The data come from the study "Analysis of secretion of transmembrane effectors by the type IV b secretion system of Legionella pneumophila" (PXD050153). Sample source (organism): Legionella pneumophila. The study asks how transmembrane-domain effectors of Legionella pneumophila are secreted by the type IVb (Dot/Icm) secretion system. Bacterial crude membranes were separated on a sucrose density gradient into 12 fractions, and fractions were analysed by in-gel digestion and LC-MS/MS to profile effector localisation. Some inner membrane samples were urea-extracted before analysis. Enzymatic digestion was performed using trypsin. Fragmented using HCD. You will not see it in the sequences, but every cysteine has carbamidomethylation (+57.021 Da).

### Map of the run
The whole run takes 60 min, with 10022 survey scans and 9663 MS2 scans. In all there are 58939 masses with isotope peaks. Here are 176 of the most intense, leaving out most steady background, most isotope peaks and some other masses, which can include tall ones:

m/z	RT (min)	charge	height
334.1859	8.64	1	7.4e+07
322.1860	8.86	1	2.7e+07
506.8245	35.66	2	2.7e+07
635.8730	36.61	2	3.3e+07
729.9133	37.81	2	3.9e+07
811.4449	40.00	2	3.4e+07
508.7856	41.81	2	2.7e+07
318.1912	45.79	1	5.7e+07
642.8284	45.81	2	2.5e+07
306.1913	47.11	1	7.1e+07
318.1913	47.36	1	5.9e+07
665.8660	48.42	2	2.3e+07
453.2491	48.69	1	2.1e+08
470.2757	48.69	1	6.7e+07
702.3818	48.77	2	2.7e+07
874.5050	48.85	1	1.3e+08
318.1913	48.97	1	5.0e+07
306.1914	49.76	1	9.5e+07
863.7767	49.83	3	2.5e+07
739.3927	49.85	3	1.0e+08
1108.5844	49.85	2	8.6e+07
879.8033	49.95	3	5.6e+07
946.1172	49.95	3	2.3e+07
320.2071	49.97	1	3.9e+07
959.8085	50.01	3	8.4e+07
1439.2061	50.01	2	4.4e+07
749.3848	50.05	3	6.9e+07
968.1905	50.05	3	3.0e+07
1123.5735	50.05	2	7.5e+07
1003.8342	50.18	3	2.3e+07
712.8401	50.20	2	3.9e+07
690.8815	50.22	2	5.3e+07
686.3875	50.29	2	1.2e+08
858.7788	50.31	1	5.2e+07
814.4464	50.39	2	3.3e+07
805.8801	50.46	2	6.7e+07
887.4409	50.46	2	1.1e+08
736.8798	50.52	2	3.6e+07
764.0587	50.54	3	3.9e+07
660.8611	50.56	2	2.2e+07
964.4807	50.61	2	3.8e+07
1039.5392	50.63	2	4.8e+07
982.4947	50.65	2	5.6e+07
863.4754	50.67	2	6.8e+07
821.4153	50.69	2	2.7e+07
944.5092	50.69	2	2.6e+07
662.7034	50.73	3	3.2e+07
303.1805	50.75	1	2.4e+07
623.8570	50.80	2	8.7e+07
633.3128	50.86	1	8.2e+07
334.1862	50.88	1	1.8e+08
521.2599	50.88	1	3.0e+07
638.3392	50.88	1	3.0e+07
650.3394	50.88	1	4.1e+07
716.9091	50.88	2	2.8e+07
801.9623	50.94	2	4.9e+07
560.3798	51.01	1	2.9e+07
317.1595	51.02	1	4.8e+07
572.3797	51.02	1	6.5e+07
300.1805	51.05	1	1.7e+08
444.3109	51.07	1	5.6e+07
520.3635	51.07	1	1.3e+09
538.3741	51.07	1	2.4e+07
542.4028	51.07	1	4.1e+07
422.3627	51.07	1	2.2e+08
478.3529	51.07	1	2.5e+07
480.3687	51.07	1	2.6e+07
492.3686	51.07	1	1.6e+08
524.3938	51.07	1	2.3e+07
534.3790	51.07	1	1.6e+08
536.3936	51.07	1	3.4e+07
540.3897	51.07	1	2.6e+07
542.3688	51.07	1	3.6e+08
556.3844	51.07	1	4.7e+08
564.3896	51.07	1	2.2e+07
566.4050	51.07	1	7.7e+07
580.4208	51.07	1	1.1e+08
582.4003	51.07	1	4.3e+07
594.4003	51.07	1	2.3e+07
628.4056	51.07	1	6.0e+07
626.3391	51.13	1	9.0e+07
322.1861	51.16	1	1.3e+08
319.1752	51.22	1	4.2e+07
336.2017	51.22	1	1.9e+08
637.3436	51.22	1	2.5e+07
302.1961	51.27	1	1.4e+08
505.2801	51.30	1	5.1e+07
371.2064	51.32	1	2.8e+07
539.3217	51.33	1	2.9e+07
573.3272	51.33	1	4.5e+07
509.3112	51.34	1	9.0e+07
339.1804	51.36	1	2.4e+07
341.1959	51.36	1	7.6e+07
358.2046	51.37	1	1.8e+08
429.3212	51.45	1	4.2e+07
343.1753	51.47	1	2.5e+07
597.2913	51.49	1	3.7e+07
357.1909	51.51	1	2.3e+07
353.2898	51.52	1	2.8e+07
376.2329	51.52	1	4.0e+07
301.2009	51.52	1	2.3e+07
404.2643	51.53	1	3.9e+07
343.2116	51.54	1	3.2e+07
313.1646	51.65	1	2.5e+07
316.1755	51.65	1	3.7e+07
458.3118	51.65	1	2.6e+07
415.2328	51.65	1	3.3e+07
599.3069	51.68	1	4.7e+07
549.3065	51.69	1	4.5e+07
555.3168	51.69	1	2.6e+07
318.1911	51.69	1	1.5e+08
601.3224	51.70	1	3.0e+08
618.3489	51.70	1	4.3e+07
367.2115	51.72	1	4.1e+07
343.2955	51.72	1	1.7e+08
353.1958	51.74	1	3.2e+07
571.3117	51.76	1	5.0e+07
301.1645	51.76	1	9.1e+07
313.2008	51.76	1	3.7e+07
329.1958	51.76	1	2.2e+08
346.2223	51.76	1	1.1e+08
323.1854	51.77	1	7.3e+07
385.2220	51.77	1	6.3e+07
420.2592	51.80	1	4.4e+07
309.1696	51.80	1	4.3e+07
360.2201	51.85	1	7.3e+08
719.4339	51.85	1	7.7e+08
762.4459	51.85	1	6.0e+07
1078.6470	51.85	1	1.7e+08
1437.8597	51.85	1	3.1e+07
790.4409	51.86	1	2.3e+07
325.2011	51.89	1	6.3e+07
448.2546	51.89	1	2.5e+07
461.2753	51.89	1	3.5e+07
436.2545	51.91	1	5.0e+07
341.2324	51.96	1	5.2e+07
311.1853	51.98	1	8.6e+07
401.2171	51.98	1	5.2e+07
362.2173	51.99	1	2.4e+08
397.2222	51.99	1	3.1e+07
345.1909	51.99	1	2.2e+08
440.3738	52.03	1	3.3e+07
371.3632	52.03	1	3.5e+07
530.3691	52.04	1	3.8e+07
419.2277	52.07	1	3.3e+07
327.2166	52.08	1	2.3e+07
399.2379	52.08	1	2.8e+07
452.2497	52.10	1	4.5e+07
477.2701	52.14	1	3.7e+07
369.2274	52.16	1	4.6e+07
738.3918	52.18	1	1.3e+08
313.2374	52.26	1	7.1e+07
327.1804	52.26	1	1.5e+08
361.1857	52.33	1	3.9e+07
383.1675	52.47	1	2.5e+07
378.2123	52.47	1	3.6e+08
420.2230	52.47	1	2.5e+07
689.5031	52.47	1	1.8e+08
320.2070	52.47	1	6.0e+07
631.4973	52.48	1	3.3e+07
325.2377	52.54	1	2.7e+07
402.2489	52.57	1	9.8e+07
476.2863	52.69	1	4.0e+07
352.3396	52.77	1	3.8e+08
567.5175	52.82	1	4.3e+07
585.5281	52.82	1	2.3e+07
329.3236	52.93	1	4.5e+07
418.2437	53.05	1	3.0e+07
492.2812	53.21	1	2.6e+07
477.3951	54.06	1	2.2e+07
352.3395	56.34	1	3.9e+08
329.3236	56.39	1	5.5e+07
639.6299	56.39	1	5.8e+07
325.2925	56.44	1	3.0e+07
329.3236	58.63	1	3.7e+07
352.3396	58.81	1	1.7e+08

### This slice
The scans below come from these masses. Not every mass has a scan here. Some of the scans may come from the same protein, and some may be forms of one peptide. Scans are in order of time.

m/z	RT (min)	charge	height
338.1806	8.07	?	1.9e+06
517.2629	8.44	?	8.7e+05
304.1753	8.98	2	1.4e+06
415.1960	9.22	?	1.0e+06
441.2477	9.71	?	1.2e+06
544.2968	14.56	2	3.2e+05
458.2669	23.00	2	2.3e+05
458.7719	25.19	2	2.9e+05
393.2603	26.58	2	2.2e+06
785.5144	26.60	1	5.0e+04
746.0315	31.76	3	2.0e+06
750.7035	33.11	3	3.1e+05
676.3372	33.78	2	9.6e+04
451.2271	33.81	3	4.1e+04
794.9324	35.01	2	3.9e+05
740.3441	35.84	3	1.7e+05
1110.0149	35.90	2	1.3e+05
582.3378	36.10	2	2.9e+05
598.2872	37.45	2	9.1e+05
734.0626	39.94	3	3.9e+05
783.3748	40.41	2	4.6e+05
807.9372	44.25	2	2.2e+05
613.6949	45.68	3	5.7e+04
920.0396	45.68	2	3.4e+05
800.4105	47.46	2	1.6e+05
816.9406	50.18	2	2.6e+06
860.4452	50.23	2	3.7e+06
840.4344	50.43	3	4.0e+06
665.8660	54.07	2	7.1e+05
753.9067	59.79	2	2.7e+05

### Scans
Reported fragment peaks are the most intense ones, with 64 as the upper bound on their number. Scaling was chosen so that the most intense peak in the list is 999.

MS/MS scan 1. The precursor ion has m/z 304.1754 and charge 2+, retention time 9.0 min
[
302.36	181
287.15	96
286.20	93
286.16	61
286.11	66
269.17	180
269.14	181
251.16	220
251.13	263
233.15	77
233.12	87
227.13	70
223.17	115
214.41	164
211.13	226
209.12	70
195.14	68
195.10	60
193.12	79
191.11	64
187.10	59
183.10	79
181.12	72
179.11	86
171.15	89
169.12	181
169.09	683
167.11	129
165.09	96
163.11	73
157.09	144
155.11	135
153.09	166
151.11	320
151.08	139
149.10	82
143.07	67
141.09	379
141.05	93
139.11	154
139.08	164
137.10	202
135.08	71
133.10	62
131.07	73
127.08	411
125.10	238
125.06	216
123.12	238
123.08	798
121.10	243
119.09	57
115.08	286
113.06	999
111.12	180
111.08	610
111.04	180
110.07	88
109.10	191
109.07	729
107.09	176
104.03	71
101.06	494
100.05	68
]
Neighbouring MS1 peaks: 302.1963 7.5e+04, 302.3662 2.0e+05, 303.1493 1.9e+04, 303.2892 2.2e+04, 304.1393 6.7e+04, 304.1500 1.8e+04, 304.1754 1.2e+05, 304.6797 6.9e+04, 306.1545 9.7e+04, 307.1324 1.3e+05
Assigned peaks: no assignments
Match: not identified

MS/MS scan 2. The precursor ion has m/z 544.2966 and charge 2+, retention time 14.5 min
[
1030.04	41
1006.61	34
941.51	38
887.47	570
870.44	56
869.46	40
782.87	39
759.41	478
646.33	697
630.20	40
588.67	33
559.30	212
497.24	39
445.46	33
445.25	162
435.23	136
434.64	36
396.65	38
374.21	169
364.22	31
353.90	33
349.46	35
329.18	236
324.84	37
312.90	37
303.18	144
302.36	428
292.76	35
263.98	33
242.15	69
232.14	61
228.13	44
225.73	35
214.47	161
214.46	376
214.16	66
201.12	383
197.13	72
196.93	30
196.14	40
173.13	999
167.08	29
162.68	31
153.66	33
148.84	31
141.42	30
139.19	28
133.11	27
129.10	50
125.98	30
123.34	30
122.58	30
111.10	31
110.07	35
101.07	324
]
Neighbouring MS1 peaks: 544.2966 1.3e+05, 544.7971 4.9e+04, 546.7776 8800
Assigned peaks: no assignments
Match: no confident match

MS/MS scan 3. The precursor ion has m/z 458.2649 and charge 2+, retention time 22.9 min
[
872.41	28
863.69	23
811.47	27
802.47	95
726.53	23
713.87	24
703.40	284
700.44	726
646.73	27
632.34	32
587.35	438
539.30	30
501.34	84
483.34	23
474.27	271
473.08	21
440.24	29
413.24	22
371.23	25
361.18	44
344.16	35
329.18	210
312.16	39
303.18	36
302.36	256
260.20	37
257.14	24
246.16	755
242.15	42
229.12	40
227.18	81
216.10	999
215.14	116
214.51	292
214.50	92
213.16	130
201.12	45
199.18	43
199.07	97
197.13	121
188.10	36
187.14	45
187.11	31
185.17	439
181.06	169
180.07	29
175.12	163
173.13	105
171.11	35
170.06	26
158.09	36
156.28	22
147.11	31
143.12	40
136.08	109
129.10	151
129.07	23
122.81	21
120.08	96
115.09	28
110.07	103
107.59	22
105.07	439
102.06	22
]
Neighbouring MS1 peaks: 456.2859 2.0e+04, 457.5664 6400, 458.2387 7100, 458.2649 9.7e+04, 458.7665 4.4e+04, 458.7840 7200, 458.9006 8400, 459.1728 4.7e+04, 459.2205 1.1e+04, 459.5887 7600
Assigned peaks:
175.12,y1 +R
246.16,y2 +A
361.18,y3 +D
474.27,y4 +I
587.35,y5 +I
700.44,y6 +L
216.10,b2 +SQ
329.18,b3 +L
158.09,y1-NH3
344.16,y3-NH3
811.47,y7-NH3
199.07,b2-NH3
312.16,b3-NH3
188.10,a2
199.18,LI-CO internal
201.12,ID-CO internal
227.18,LI internal
229.12,ID internal
242.15,QL internal
413.24,IIDA internal
Match: SQLIIDAR [0.90]
Source protein: Sulfate transporter (cynT_1, A0A378K3R2)

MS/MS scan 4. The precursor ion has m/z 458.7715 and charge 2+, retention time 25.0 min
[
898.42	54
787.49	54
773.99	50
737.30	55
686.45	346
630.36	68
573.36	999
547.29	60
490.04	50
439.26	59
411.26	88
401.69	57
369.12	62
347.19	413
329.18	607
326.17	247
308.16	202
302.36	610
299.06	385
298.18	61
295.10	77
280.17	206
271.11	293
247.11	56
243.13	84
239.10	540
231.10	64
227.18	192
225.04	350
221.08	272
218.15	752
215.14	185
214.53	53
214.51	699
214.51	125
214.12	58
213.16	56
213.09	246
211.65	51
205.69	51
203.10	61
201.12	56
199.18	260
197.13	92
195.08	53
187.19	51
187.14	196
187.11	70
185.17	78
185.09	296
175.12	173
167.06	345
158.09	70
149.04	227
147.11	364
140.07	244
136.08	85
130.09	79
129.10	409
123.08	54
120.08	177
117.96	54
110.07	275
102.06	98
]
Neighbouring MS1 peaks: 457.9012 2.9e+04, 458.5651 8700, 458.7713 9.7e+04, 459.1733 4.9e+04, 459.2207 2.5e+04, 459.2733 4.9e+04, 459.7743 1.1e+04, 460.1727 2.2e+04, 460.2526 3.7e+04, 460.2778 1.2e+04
Assigned peaks:
147.11,y1 +K
218.15,y2 +A
347.19,y3 +E
573.36,y5 +LL
686.45,y6 +I
787.49,y7 +T
231.10,b2 +ET
129.10,y1-H2O
130.09,y1-NH3
201.12,y2-NH3
329.18,y3-H2O
213.09,b2-H2O
326.17,b3-H2O
439.26,b4-H2O
102.06,a1
203.10,a2
Match: ETILLEAK [0.99]
Source protein: Sulfate transporter (cynT_1, A0A378K3R2)

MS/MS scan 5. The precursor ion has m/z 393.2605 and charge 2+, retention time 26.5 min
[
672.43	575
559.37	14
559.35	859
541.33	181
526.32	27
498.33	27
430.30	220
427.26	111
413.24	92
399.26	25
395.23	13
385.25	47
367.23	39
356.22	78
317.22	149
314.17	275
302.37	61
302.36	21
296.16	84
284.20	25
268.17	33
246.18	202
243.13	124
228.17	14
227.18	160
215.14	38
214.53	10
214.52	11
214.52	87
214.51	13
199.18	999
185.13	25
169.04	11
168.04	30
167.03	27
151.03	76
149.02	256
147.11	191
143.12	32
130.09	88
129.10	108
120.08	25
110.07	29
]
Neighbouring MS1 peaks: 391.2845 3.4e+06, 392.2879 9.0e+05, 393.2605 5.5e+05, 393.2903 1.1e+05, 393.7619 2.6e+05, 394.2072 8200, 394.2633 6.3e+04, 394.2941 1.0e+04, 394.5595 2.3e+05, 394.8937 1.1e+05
Assigned peaks:
147.11,y1 +K
246.18,y2 +V
317.22,y3 +A
430.30,y4 +L
559.35,y5 +E
672.43,y6 +I
227.18,b2 +II
356.22,b3 +E
129.10,y1-H2O
130.09,y1-NH3
228.17,y2-H2O
541.33,y5-H2O
199.18,a2
185.13,LA internal
215.14,IE-CO internal
243.13,IE internal
284.20,LAV internal
296.16,ELA-H2O internal
314.17,ELA internal
413.24,ELAV internal
427.26,IELA internal
Match: IIELAVK [0.99]
Source protein: Large ribosomal subunit protein uL13 (rplM, Q5ZS12)

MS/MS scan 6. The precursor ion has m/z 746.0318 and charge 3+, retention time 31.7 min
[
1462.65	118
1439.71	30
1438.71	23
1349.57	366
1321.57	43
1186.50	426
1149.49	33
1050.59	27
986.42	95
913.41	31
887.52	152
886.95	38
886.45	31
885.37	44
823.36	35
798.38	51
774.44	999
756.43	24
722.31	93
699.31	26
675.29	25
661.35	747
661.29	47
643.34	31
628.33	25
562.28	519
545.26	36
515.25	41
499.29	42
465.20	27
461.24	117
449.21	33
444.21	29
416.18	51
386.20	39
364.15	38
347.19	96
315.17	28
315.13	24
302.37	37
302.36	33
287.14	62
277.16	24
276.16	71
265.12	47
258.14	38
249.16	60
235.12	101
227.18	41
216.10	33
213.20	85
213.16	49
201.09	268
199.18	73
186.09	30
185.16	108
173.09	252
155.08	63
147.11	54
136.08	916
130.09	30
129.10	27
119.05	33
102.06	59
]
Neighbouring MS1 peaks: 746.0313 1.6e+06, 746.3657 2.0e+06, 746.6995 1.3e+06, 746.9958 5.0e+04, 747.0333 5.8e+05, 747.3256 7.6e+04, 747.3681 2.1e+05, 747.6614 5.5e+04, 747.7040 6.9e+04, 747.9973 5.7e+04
Assigned peaks:
147.11,y1 +K
276.16,y2 +E
347.19,y3 +A
461.24,y4 +N
562.28,y5 +T
661.35,y6 +V
774.44,y7 +I
887.52,y8 +I
1050.59,y9 +Y
1438.71,y13
886.45,y16++ +PHV
201.09,b2 +AE
364.15,b3 +Y
465.20,b4 +T
699.31,b6 +PH
798.38,b7 +V
913.41,b8 +D
1186.50,b11 +TGD
1349.57,b12 +Y
675.29,b12++
1462.65,b13 +I
129.10,y1-H2O
130.09,y1-NH3
258.14,y2-H2O
444.21,y4-NH3
545.26,y5-NH3
643.34,y6-H2O
756.43,y7-H2O
173.09,a2
1321.57,a12
185.16,IV-CO internal
186.09,NA internal
199.18,II-CO internal
213.16,IV internal
216.10,TN internal
227.18,II internal
235.12,PH internal
249.16,YI-CO internal
265.12,YT internal
277.16,YI internal
287.14,TNA internal
315.13,NAE internal
315.17,VTN internal
386.20,VTNA internal
416.18,TNAE internal
449.21,PHVD internal
102.06,E immonium
136.08,Y immonium
886.95,y16++ M+1
1439.71,y13 M+1
Match: AEYTPHVDTGDYIIVTNAEK [0.99]
Source protein: Large ribosomal subunit protein uL13 (rplM, Q5ZS12)

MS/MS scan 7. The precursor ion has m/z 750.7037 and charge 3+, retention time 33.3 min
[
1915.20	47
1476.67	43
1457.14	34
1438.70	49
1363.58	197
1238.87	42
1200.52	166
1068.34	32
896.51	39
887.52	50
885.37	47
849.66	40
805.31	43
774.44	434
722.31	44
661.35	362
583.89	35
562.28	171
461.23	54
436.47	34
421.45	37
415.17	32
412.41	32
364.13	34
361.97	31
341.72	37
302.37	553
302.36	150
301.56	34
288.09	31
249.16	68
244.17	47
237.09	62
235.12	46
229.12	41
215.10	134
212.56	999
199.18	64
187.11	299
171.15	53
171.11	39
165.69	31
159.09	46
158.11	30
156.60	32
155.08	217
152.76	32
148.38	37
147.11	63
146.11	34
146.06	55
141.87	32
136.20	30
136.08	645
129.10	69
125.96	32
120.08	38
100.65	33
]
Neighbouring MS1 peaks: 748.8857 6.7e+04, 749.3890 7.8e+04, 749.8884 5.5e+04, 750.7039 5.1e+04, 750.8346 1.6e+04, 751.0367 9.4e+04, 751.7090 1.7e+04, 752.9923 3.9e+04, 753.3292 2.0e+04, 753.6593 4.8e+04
Assigned peaks:
147.11,y1 +K
461.23,y4 +NAE
562.28,y5 +T
661.35,y6 +V
774.44,y7 +I
887.52,y8 +I
1438.70,y13
215.10,b2 +AE(me)
1200.52,b11
1363.58,b12 +Y
1476.67,b13 +I
129.10,y1-H2O
187.11,a2
235.12,PH internal
136.08,Y immonium
Match: AE(me)YTPHVDTGDYIIVTNAEK [0.40]
Source protein: Large ribosomal subunit protein uL13 (rplM, Q5ZS12), if the peptide is right

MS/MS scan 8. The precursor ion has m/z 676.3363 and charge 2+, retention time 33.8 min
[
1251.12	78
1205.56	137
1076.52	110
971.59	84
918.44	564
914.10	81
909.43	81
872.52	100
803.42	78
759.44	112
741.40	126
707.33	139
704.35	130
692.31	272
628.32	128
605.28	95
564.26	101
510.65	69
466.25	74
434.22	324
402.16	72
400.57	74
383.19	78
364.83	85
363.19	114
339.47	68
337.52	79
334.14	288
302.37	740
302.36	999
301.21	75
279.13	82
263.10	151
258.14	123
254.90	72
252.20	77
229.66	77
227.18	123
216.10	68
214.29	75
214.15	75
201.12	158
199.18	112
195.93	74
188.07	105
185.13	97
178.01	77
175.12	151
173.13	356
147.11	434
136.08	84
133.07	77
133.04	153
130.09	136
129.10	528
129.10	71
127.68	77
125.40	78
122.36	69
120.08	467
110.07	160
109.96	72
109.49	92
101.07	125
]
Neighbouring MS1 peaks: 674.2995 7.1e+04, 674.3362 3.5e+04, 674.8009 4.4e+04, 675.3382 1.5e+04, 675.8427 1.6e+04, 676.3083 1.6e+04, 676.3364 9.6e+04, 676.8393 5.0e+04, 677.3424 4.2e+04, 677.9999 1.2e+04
Assigned peaks:
147.11,y1 +K
363.19,y3 +SE
434.22,y4 +A
605.28,b4
704.35,b5 +V
803.42,b6 +V
918.44,b7 +D
1076.52,b9 +AS
1205.56,b10 +E
129.10,y1-H2O
130.09,y1-NH3
258.14,y2-H2O
120.08,F immonium
Match: RDWFVVDASEK [0.99]
Source protein: Large ribosomal subunit protein uL13 (rplM, Q5ZS12)

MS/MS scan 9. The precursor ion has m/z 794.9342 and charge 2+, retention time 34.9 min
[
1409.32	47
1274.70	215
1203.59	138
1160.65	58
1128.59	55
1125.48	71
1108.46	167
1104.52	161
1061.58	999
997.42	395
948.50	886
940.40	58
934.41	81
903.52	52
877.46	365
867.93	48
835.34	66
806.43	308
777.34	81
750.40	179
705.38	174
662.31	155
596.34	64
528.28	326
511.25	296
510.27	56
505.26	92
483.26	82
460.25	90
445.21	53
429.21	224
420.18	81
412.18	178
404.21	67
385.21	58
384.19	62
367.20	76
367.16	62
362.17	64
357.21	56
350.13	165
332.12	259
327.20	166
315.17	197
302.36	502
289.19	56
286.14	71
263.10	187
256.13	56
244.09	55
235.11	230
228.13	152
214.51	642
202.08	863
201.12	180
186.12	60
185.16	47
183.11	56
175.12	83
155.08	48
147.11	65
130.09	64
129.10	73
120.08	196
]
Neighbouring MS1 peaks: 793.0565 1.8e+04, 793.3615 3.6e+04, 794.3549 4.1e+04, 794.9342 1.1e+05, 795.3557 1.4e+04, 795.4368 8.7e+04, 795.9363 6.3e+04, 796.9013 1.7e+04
Assigned peaks:
147.11,y1 +K
289.19,y3 +AA
404.21,y4 +D
505.26,y5 +T
705.38,y7 +SL
806.43,y8 +T
877.46,y9 +A
948.50,y10 +A
1061.58,y11 +I
1160.65,y12 +V
1274.70,y13 +N
202.08,b2 +SN
315.17,b3 +L
429.21,b4 +N
528.28,b5 +V
129.10,y1-H2O
130.09,y1-NH3
201.12,y2-NH3
412.18,b4-NH3
510.27,b5-H2O
511.25,b5-NH3
228.13,NL internal
327.20,LNV internal
357.21,IAAT internal
Match: SNLNVIAATSLTDAAK [0.99]
Source protein: Succinate--CoA ligase [ADP-forming] subunit beta (sucC, Q5X7K6)

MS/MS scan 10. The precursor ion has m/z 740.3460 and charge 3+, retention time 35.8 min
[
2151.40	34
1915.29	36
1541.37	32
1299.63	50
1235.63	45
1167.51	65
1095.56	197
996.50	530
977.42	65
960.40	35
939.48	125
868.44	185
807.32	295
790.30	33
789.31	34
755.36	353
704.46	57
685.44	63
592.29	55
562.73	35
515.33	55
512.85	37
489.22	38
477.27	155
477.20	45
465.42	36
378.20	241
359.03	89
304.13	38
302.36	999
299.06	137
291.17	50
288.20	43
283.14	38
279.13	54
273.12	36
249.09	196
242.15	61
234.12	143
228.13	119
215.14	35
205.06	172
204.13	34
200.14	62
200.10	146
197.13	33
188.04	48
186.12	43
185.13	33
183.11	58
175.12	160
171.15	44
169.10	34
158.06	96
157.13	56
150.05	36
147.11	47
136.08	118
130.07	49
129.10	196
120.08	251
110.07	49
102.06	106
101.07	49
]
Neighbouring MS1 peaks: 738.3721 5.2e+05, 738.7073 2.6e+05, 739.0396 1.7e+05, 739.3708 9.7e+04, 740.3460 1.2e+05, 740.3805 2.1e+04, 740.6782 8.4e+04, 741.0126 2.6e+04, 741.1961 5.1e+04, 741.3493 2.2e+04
Assigned peaks:
147.11,y1 +K
204.13,y2 +G
291.17,y3 +S
378.20,y4 +S
477.27,y5 +V
592.29,y6 +D
755.36,y7 +Y
868.44,y8 +I
939.48,y9 +A
996.50,y10 +G
1095.56,y11 +V
1299.63,y13 +GM(ox)
249.09,b2 +TM(ox)
477.20,b4 +ID
807.32,b7 +SNE
977.42,b9 +IG
129.10,y1-H2O
186.12,y2-H2O
1235.63,y13-CH4SO
789.31,b7-H2O
790.30,b7-NH3
960.40,b9-NH3
157.13,AI-CO internal
185.13,AI internal
205.06,GM(ox) internal
228.13,VGA internal
242.15,GAI internal
304.13,GM(ox)V internal
102.06,E immonium
136.08,Y immonium
Match: TM(ox)IDSNEIGM(ox)VGAIYDVSSGK [0.99]
Source protein: Sulfate transporter (cynT_1, A0A378K3R2)

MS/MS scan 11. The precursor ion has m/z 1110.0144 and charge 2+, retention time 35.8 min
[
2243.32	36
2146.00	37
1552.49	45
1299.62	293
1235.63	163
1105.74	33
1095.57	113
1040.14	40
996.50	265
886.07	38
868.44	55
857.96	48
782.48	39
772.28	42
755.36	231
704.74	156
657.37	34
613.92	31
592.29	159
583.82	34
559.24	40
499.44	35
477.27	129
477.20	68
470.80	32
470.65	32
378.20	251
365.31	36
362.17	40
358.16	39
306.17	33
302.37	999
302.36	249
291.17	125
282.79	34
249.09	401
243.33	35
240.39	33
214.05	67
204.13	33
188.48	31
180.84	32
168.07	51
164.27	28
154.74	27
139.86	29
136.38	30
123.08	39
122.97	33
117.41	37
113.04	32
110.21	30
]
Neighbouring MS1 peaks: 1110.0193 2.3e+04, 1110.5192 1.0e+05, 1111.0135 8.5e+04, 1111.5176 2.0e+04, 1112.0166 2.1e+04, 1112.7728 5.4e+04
Same neutral mass as scan 10, at another charge and at about the same time. The peaks in common include that scan's y4, y5, y6, y7, y8, y10, y11 and y13.
Assigned peaks:
204.13,y2 +GK
291.17,y3 +S
378.20,y4 +S
477.27,y5 +V
592.29,y6 +D
755.36,y7 +Y
868.44,y8 +I
996.50,y10 +GA
1095.57,y11 +V
1299.62,y13 +GM(ox)
249.09,b2 +TM(ox)
362.17,b3 +I
477.20,b4 +D
1235.63,y13-CH4SO
Match: TM(ox)IDSNEIGM(ox)VGAIYDVSSGK [0.99]
Source protein: Sulfate transporter (cynT_1, A0A378K3R2)

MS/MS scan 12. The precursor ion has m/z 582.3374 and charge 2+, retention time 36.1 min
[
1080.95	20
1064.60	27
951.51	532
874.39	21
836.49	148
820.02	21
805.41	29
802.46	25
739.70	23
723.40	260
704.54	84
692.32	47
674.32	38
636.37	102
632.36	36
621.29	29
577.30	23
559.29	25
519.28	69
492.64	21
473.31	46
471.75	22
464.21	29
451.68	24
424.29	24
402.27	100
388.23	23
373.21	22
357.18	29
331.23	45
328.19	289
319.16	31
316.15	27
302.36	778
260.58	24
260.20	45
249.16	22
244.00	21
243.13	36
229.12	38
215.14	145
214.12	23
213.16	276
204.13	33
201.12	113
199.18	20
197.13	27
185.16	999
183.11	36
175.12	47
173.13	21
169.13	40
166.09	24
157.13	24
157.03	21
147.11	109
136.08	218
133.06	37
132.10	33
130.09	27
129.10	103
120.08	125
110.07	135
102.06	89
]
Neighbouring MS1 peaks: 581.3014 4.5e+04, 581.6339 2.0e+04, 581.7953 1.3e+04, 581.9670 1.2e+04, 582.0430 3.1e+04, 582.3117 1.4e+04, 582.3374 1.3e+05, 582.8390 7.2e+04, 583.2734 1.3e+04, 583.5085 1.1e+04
Assigned peaks:
147.11,y1 +K
260.20,y2 +L
331.23,y3 +A
402.27,y4 +A
473.31,y5 +A
636.37,y6 +Y
723.40,y7 +S
836.49,y8 +L
951.51,y9 +D
1064.60,y10 +I
213.16,b2 +VI
328.19,b3 +D
129.10,y1-H2O
130.09,y1-NH3
185.16,a2
173.13,LS-CO internal
183.11,LS-H2O internal
201.12,LS internal
214.12,AAA internal
229.12,ID internal
316.15,DLS internal
136.08,Y immonium
Match: VIDLSYAAALK [0.99]
Source protein: Endolytic peptidoglycan transglycosylase RlpA (rlpA, A0AAN5PZV4)

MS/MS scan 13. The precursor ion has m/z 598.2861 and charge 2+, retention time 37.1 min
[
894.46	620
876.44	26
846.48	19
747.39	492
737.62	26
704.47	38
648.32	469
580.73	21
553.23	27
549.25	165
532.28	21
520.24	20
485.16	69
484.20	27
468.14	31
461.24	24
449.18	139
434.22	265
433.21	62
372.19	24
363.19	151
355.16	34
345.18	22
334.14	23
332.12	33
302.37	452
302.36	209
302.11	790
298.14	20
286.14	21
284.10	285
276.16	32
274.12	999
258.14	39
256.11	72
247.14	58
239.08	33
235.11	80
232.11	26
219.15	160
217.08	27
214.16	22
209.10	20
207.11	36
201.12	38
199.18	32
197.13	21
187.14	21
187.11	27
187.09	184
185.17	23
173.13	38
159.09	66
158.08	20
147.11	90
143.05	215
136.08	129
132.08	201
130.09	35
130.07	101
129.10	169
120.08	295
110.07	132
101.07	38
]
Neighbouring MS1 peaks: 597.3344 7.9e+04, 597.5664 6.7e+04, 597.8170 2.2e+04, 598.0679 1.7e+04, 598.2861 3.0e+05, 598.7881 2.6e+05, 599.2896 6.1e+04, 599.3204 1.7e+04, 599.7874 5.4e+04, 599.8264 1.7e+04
Compared with scan 8, this peptide measures about 156.10 Da lighter. The peaks in common include that scan's y1, y3 and y4. Moved by the same mass: scan 8's b4 to 449.18 (b3 here).
Assigned peaks:
147.11,y1 +K
276.16,y2 +E
363.19,y3 +S
434.22,y4 +A
549.25,y5 +D
648.32,y6 +V
747.39,y7 +V
894.46,y8 +F
302.11,b2 +DW
449.18,b3 +F
129.10,y1-H2O
130.09,y1-NH3
258.14,y2-H2O
345.18,y3-H2O
876.44,y8-H2O
284.10,b2-H2O
274.12,a2
217.08,SE internal
219.15,FV-CO internal
247.14,FV internal
286.14,VDA internal
461.24,FVVD internal
120.08,F immonium
159.09,W immonium
Match: DWFVVDASEK [0.99]
Source protein: Large ribosomal subunit protein uL13 (rplM, Q5ZS12)

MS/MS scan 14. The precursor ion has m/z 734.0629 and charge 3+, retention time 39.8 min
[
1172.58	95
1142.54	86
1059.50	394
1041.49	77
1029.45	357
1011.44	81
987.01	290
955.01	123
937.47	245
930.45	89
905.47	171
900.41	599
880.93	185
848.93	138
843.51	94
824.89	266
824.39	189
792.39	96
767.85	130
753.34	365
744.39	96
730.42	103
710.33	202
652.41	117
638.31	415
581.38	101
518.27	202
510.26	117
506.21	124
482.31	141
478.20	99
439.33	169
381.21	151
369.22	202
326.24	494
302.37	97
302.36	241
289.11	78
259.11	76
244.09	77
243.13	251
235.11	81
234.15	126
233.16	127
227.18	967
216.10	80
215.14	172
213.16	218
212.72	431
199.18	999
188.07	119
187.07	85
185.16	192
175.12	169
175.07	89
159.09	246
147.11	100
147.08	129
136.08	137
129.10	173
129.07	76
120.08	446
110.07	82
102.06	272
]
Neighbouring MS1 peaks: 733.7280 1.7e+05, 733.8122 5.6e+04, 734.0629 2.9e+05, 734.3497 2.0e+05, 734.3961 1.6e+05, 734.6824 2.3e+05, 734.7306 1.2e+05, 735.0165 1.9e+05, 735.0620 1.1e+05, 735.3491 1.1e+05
Assigned peaks: no assignments
Match: not identified

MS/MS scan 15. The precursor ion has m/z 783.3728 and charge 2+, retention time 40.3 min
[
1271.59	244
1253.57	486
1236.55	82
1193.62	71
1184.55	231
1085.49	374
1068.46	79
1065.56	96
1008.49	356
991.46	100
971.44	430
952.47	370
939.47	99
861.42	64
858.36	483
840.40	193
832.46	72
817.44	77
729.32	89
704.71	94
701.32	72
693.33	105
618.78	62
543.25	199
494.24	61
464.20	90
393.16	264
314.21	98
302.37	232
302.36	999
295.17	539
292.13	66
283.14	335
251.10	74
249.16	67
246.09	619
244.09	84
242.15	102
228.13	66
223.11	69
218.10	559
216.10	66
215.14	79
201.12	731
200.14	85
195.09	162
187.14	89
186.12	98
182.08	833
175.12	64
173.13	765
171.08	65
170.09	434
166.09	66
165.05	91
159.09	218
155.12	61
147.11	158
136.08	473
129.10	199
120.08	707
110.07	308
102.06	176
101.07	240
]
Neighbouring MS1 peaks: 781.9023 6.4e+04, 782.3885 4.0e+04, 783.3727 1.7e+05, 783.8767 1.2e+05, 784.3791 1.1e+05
Assigned peaks:
182.08,y1 +Y
295.17,y2 +L
246.09,b2 +NM
393.16,b3 +F
464.20,b4 +A
729.32,b6 +QH
858.36,b7 +E
971.44,b8 +L
1085.49,b9 +N
543.25,b9++
1184.55,b10 +V
1271.59,b11 +S
1068.46,b9-NH3
1253.57,b11-H2O
218.10,a2
701.32,a6
173.13,SL-CO internal
200.14,LN-CO internal
201.12,SL internal
228.13,LN internal
494.24,HELN internal
101.07,Q immonium
102.06,E immonium
110.07,H immonium
120.08,F immonium
136.08,Y immonium
Match: NMFAQHELNVSLY [0.99]
Source protein: Outer membrane protein assembly factor BamD (comL, A0A128QRY2)

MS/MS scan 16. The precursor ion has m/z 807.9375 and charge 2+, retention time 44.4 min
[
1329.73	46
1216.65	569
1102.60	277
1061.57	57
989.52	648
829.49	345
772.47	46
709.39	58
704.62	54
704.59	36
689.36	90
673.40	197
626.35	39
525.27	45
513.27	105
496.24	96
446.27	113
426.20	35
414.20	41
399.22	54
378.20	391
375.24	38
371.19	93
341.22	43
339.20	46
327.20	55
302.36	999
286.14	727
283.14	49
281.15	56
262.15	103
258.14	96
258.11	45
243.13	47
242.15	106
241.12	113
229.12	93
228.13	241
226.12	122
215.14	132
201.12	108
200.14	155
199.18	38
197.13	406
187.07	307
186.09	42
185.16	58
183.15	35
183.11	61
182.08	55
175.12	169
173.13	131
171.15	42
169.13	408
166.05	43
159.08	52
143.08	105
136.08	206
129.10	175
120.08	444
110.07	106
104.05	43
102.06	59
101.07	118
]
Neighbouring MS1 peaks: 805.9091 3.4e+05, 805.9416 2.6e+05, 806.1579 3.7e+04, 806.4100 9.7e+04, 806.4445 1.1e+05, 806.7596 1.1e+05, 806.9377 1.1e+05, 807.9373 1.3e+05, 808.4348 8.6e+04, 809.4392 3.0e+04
Assigned peaks:
175.12,y1 +R
262.15,y2 +S
375.24,y3 +I
446.27,y4 +A
673.40,y6 +NI
772.47,y7 +V
829.49,y8 +G
989.52,y9 +C
1102.60,y10 +L
1216.65,y11 +N
1329.73,y12 +I
187.07,b2 +DA
286.14,b3 +V
399.22,b4 +I
513.27,b5 +N
626.35,b6 +L
496.24,b5-NH3
159.08,a2
258.14,a3
173.13,IS-CO internal
183.11,IS-H2O internal
200.14,IN-CO internal
201.12,IS internal
228.13,IN internal
327.20,VIN internal
341.22,INL internal
Match: DAVINLCGVNIAISR [0.99]
Source protein: TIGR01777 family protein (JBK99_06135, A0AAN5Q259)

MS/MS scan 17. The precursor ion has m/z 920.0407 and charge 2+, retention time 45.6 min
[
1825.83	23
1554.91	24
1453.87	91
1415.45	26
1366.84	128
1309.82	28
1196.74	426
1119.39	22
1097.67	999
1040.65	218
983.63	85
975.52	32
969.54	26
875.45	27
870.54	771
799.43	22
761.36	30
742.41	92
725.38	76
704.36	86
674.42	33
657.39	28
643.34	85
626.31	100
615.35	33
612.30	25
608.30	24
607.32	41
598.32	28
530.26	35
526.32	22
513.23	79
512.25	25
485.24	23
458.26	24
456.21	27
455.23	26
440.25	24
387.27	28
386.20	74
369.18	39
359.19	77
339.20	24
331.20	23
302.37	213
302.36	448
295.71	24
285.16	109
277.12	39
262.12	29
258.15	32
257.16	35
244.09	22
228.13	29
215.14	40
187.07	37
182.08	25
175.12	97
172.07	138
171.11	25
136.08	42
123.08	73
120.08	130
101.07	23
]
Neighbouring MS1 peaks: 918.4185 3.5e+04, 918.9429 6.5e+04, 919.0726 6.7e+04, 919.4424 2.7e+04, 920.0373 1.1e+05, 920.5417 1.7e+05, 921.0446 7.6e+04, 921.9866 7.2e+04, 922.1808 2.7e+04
Assigned peaks:
175.12,y1 +R
387.27,y3 +IV
674.42,y6 +TSV
870.54,y8 +PV
983.63,y9 +I
1040.65,y10 +G
1097.67,y11 +G
1196.74,y12 +V
1309.82,y13 +L
1366.84,y14 +G
1453.87,y15 +S
1554.91,y16 +T
172.07,b2 +GN
285.16,b3 +I
386.20,b4 +T
530.26,b6 +SG
643.34,b7 +L
742.41,b8 +V
799.43,b9 +G
969.54,b11 +GI
657.39,y6-NH3
369.18,b4-NH3
455.23,b5-H2O
456.21,b5-NH3
512.25,b6-H2O
513.23,b6-NH3
626.31,b7-NH3
725.38,b8-NH3
257.16,a3
615.35,a7
171.11,GL internal
215.14,IT internal
228.13,NI internal
258.15,SGL internal
359.19,ITSG internal
Match: GNITSGLVGGIPVTSVIVR [0.98]
Source protein: Sulfate transporter (cynT_1, A0A378K3R2)

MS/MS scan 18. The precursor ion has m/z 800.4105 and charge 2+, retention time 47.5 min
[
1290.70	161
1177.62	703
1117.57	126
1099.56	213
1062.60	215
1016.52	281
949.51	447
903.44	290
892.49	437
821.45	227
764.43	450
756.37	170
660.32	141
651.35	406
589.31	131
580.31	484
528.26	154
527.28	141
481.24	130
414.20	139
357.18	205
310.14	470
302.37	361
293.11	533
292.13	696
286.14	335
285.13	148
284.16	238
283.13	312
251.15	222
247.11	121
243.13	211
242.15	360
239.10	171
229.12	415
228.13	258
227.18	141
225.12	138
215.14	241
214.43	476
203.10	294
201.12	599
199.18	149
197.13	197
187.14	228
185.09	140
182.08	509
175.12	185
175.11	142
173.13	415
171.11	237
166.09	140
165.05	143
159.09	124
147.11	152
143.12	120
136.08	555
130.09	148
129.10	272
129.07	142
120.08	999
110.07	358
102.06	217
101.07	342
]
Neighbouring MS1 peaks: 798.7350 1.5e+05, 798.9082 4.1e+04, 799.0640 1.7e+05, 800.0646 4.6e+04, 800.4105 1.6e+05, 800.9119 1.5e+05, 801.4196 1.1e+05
Assigned peaks:
182.08,y1 +Y
283.13,y2 +T
251.15,b2 +IH
528.26,b4 +NY
756.37,b6 +ID
903.44,b7 +F
1016.52,b8 +I
1117.57,b9 +T
1099.56,b9-H2O
110.07,H immonium
120.08,F immonium
136.08,Y immonium
Match: IHNYIDFITVTTY [0.99]
Source protein: Sulfate transporter (cynT_1, A0A378K3R2)

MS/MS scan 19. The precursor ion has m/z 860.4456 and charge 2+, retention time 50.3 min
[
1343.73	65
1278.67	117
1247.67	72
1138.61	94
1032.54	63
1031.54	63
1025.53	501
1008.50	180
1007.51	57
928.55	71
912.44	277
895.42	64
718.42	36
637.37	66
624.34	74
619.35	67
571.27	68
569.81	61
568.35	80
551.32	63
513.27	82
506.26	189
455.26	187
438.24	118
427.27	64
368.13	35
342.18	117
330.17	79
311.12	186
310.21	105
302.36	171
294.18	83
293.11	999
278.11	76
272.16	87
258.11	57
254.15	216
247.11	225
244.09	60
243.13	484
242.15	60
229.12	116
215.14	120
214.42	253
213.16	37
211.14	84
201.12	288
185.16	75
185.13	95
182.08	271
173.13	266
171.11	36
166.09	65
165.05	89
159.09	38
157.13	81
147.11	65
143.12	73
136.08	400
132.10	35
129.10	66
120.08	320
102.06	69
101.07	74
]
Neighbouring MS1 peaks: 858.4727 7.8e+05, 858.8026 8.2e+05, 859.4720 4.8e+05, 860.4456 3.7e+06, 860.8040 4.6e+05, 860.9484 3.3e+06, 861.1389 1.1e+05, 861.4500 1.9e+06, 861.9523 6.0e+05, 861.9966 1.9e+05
Assigned peaks:
182.08,y1 +Y
311.12,y2 +E
185.13,b2 +IA
242.15,b3 +G
455.26,b5 +NV
568.35,b6 +I
912.44,b9 +NDD
1025.53,b10 +I
1138.61,b11 +L
293.11,y2-H2O
438.24,b5-NH3
551.32,b6-NH3
895.42,b9-NH3
1007.51,b10-H2O
1008.50,b10-NH3
1278.67,b13-H2O
157.13,a2
427.27,a5
173.13,SI-CO internal
185.16,VI-CO internal
201.12,SI internal
213.16,VI internal
215.14,IE-CO internal
229.12,DI internal
243.13,IE internal
254.15,LAS-H2O internal
272.16,LAS internal
330.17,SIE internal
342.18,AGNV internal
102.06,E immonium
136.08,Y immonium
Match: IAGNVINDDILASIEY [0.99]
Source protein: Sulfate transporter (cynT_1, A0A378K3R2)

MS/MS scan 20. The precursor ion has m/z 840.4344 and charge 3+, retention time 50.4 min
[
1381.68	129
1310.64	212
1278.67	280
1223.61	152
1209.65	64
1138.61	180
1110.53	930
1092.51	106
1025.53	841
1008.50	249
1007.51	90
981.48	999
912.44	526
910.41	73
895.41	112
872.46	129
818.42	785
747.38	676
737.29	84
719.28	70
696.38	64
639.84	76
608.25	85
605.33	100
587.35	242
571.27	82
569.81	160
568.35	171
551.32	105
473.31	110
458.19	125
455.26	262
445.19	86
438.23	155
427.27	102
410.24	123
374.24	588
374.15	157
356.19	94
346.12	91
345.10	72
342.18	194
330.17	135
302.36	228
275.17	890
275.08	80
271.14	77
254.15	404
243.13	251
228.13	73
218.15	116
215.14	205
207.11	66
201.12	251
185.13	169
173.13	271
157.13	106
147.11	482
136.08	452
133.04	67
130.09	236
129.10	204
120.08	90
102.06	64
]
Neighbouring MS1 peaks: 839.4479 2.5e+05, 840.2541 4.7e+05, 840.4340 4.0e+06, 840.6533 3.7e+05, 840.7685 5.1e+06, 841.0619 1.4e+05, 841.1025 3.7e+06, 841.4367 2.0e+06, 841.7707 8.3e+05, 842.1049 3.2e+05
Against scan 19, the neutral mass is about 799.40 Da heavier. The peaks in common include that scan's b2, b5, b6, b9, b10 and b11. Shifted by that mass: that scan's y1 to 981.48 (y9 here), y2 to 1110.53 (y10 here).
Assigned peaks:
147.11,y1 +K
218.15,y2 +A
275.17,y3 +G
374.24,y4 +V
473.31,y5 +V
587.35,y6 +N
747.38,y7 +C
818.42,y8 +A
981.48,y9 +Y
1110.53,y10 +E
1223.61,y11 +I
1310.64,y12 +S
1381.68,y13 +A
185.13,b2 +IA
356.19,b4 +GN
455.26,b5 +V
568.35,b6 +I
912.44,b9 +NDD
1025.53,b10 +I
1138.61,b11 +L
1209.65,b12 +A
129.10,y1-H2O
130.09,y1-NH3
201.12,y2-NH3
1092.51,y10-H2O
438.23,b5-NH3
551.32,b6-NH3
895.41,b9-NH3
1007.51,b10-H2O
1008.50,b10-NH3
1278.67,b13-H2O
157.13,a2
427.27,a5
215.14,IE-CO internal
228.13,IN internal
243.13,IE internal
271.14,GNV internal
275.08,CN internal
330.17,SIE internal
342.18,AGNV internal
345.10,NDD internal
346.12,ACN internal
374.15,CNV internal
445.19,ACNV internal
458.19,INDD internal
102.06,E immonium
133.04,C(cam) immonium
136.08,Y immonium
Match: IAGNVINDDILASIEYACNVVGAK [0.99]
Source protein: Sulfate transporter (cynT_1, A0A378K3R2)

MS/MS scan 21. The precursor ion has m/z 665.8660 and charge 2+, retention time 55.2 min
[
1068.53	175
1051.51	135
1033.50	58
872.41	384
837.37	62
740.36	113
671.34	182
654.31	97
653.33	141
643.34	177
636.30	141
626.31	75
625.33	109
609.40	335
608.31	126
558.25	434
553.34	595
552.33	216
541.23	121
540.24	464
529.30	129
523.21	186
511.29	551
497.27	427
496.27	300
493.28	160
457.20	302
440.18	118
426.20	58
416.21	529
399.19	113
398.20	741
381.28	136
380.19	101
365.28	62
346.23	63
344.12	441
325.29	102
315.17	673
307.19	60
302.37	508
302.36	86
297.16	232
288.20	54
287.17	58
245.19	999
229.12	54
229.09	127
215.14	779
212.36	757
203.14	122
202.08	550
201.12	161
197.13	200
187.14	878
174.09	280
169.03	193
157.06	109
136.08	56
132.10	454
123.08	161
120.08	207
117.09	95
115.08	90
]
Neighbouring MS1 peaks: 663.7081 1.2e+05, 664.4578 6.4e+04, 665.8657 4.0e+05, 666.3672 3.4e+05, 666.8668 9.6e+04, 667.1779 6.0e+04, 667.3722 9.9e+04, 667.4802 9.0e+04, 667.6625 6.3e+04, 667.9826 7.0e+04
Assigned peaks: no assignments
Match: none found

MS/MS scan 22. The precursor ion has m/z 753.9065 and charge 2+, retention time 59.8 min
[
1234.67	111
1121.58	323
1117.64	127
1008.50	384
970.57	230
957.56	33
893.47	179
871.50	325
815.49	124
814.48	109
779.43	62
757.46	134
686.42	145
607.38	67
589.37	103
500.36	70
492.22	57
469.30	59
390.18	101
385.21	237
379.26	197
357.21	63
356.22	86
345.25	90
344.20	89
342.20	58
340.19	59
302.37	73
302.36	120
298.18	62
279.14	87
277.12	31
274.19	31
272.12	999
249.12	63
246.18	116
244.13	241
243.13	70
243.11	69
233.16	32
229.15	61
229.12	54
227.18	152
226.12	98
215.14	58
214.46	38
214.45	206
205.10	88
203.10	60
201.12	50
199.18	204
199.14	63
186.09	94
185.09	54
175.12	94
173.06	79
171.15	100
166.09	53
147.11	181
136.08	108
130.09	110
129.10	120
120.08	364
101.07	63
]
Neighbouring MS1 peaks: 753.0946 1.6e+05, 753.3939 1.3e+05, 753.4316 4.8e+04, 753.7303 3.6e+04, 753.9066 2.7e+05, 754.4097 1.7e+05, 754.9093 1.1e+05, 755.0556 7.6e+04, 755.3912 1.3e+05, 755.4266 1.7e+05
Assigned peaks:
175.12,y1 +R
274.19,y2 +V
500.36,y4 +II
686.42,y6 +GE
757.46,y7 +A
871.50,y8 +N
970.57,y9 +V
1117.64,y10 +F
205.10,b2 +FG
390.18,b4 +GQ
243.11,GGQ internal
101.07,Q immonium
120.08,F immonium
Match: FGGQFVNAGEIIVR [0.99]
Source protein: Large ribosomal subunit protein bL27 (rpmA, Q5ZS69)
Looks chimeric with: IIELIEAGDFDLLPQPVFVK, 3+, precursor 752.76. Ions: y1 147.11, b2 227.18, y2 246.18, b3 356.22, b4 469.30, y5 589.37, y7 814.48

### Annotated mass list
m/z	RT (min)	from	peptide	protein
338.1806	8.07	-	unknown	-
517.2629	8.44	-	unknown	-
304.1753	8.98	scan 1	unknown	-
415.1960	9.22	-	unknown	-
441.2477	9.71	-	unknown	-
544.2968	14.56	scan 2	unknown	-
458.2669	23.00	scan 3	SQLIIDAR	Sulfate transporter (A0A378K3R2)
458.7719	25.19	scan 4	ETILLEAK	Sulfate transporter (A0A378K3R2)
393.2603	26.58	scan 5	IIELAVK	rplM
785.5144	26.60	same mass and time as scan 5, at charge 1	IIELAVK	rplM
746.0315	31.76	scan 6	AEYTPHVDTGDYIIVTNAEK	rplM
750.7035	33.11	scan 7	AE(me)YTPHVDTGDYIIVTNAEK (only a guess)	rplM, if the peptide is right
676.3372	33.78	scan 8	RDWFVVDASEK	rplM
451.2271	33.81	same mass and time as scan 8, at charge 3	RDWFVVDASEK	rplM
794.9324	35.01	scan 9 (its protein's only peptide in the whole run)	SNLNVIAATSLTDAAK	sucC (rests on one peptide)
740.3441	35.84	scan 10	TM(ox)IDSNEIGM(ox)VGAIYDVSSGK	Sulfate transporter (A0A378K3R2)
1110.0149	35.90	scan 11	TM(ox)IDSNEIGM(ox)VGAIYDVSSGK	Sulfate transporter (A0A378K3R2)
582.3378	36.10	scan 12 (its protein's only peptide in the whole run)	VIDLSYAAALK	rlpA (rests on one peptide)
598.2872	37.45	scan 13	DWFVVDASEK	rplM
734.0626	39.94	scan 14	unknown	-
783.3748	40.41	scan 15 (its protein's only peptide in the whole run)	NMFAQHELNVSLY	comL (rests on one peptide)
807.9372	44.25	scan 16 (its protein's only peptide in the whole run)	DAVINLCGVNIAISR	TIGR01777 family protein (A0AAN5Q259) (rests on one peptide)
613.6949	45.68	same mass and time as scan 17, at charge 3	GNITSGLVGGIPVTSVIVR	Sulfate transporter (A0A378K3R2)
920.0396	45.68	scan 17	GNITSGLVGGIPVTSVIVR	Sulfate transporter (A0A378K3R2)
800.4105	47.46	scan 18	IHNYIDFITVTTY	Sulfate transporter (A0A378K3R2)
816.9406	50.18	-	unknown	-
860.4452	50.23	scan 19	IAGNVINDDILASIEY	Sulfate transporter (A0A378K3R2)
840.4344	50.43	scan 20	IAGNVINDDILASIEYACNVVGAK	Sulfate transporter (A0A378K3R2)
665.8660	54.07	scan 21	unknown	-
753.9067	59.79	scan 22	FGGQFVNAGEIIVR	rpmA

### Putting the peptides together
- Scans 3, 4, 10, 11, 17, 18, 19 and 20: 7 peptides of Sulfate transporter (cynT_1, A0A378K3R2). These scans cover residues 313-331, 479-486, 525-537, 612-635, 713-733 and 759-766 of its 768 residues.
- Scans 5, 6, 8 and 13: 4 peptides of Large ribosomal subunit protein uL13 (rplM, Q5ZS12). These scans cover residues 13-23, 42-61 and 100-106 of its 144 residues. Scan 7 may belong here too.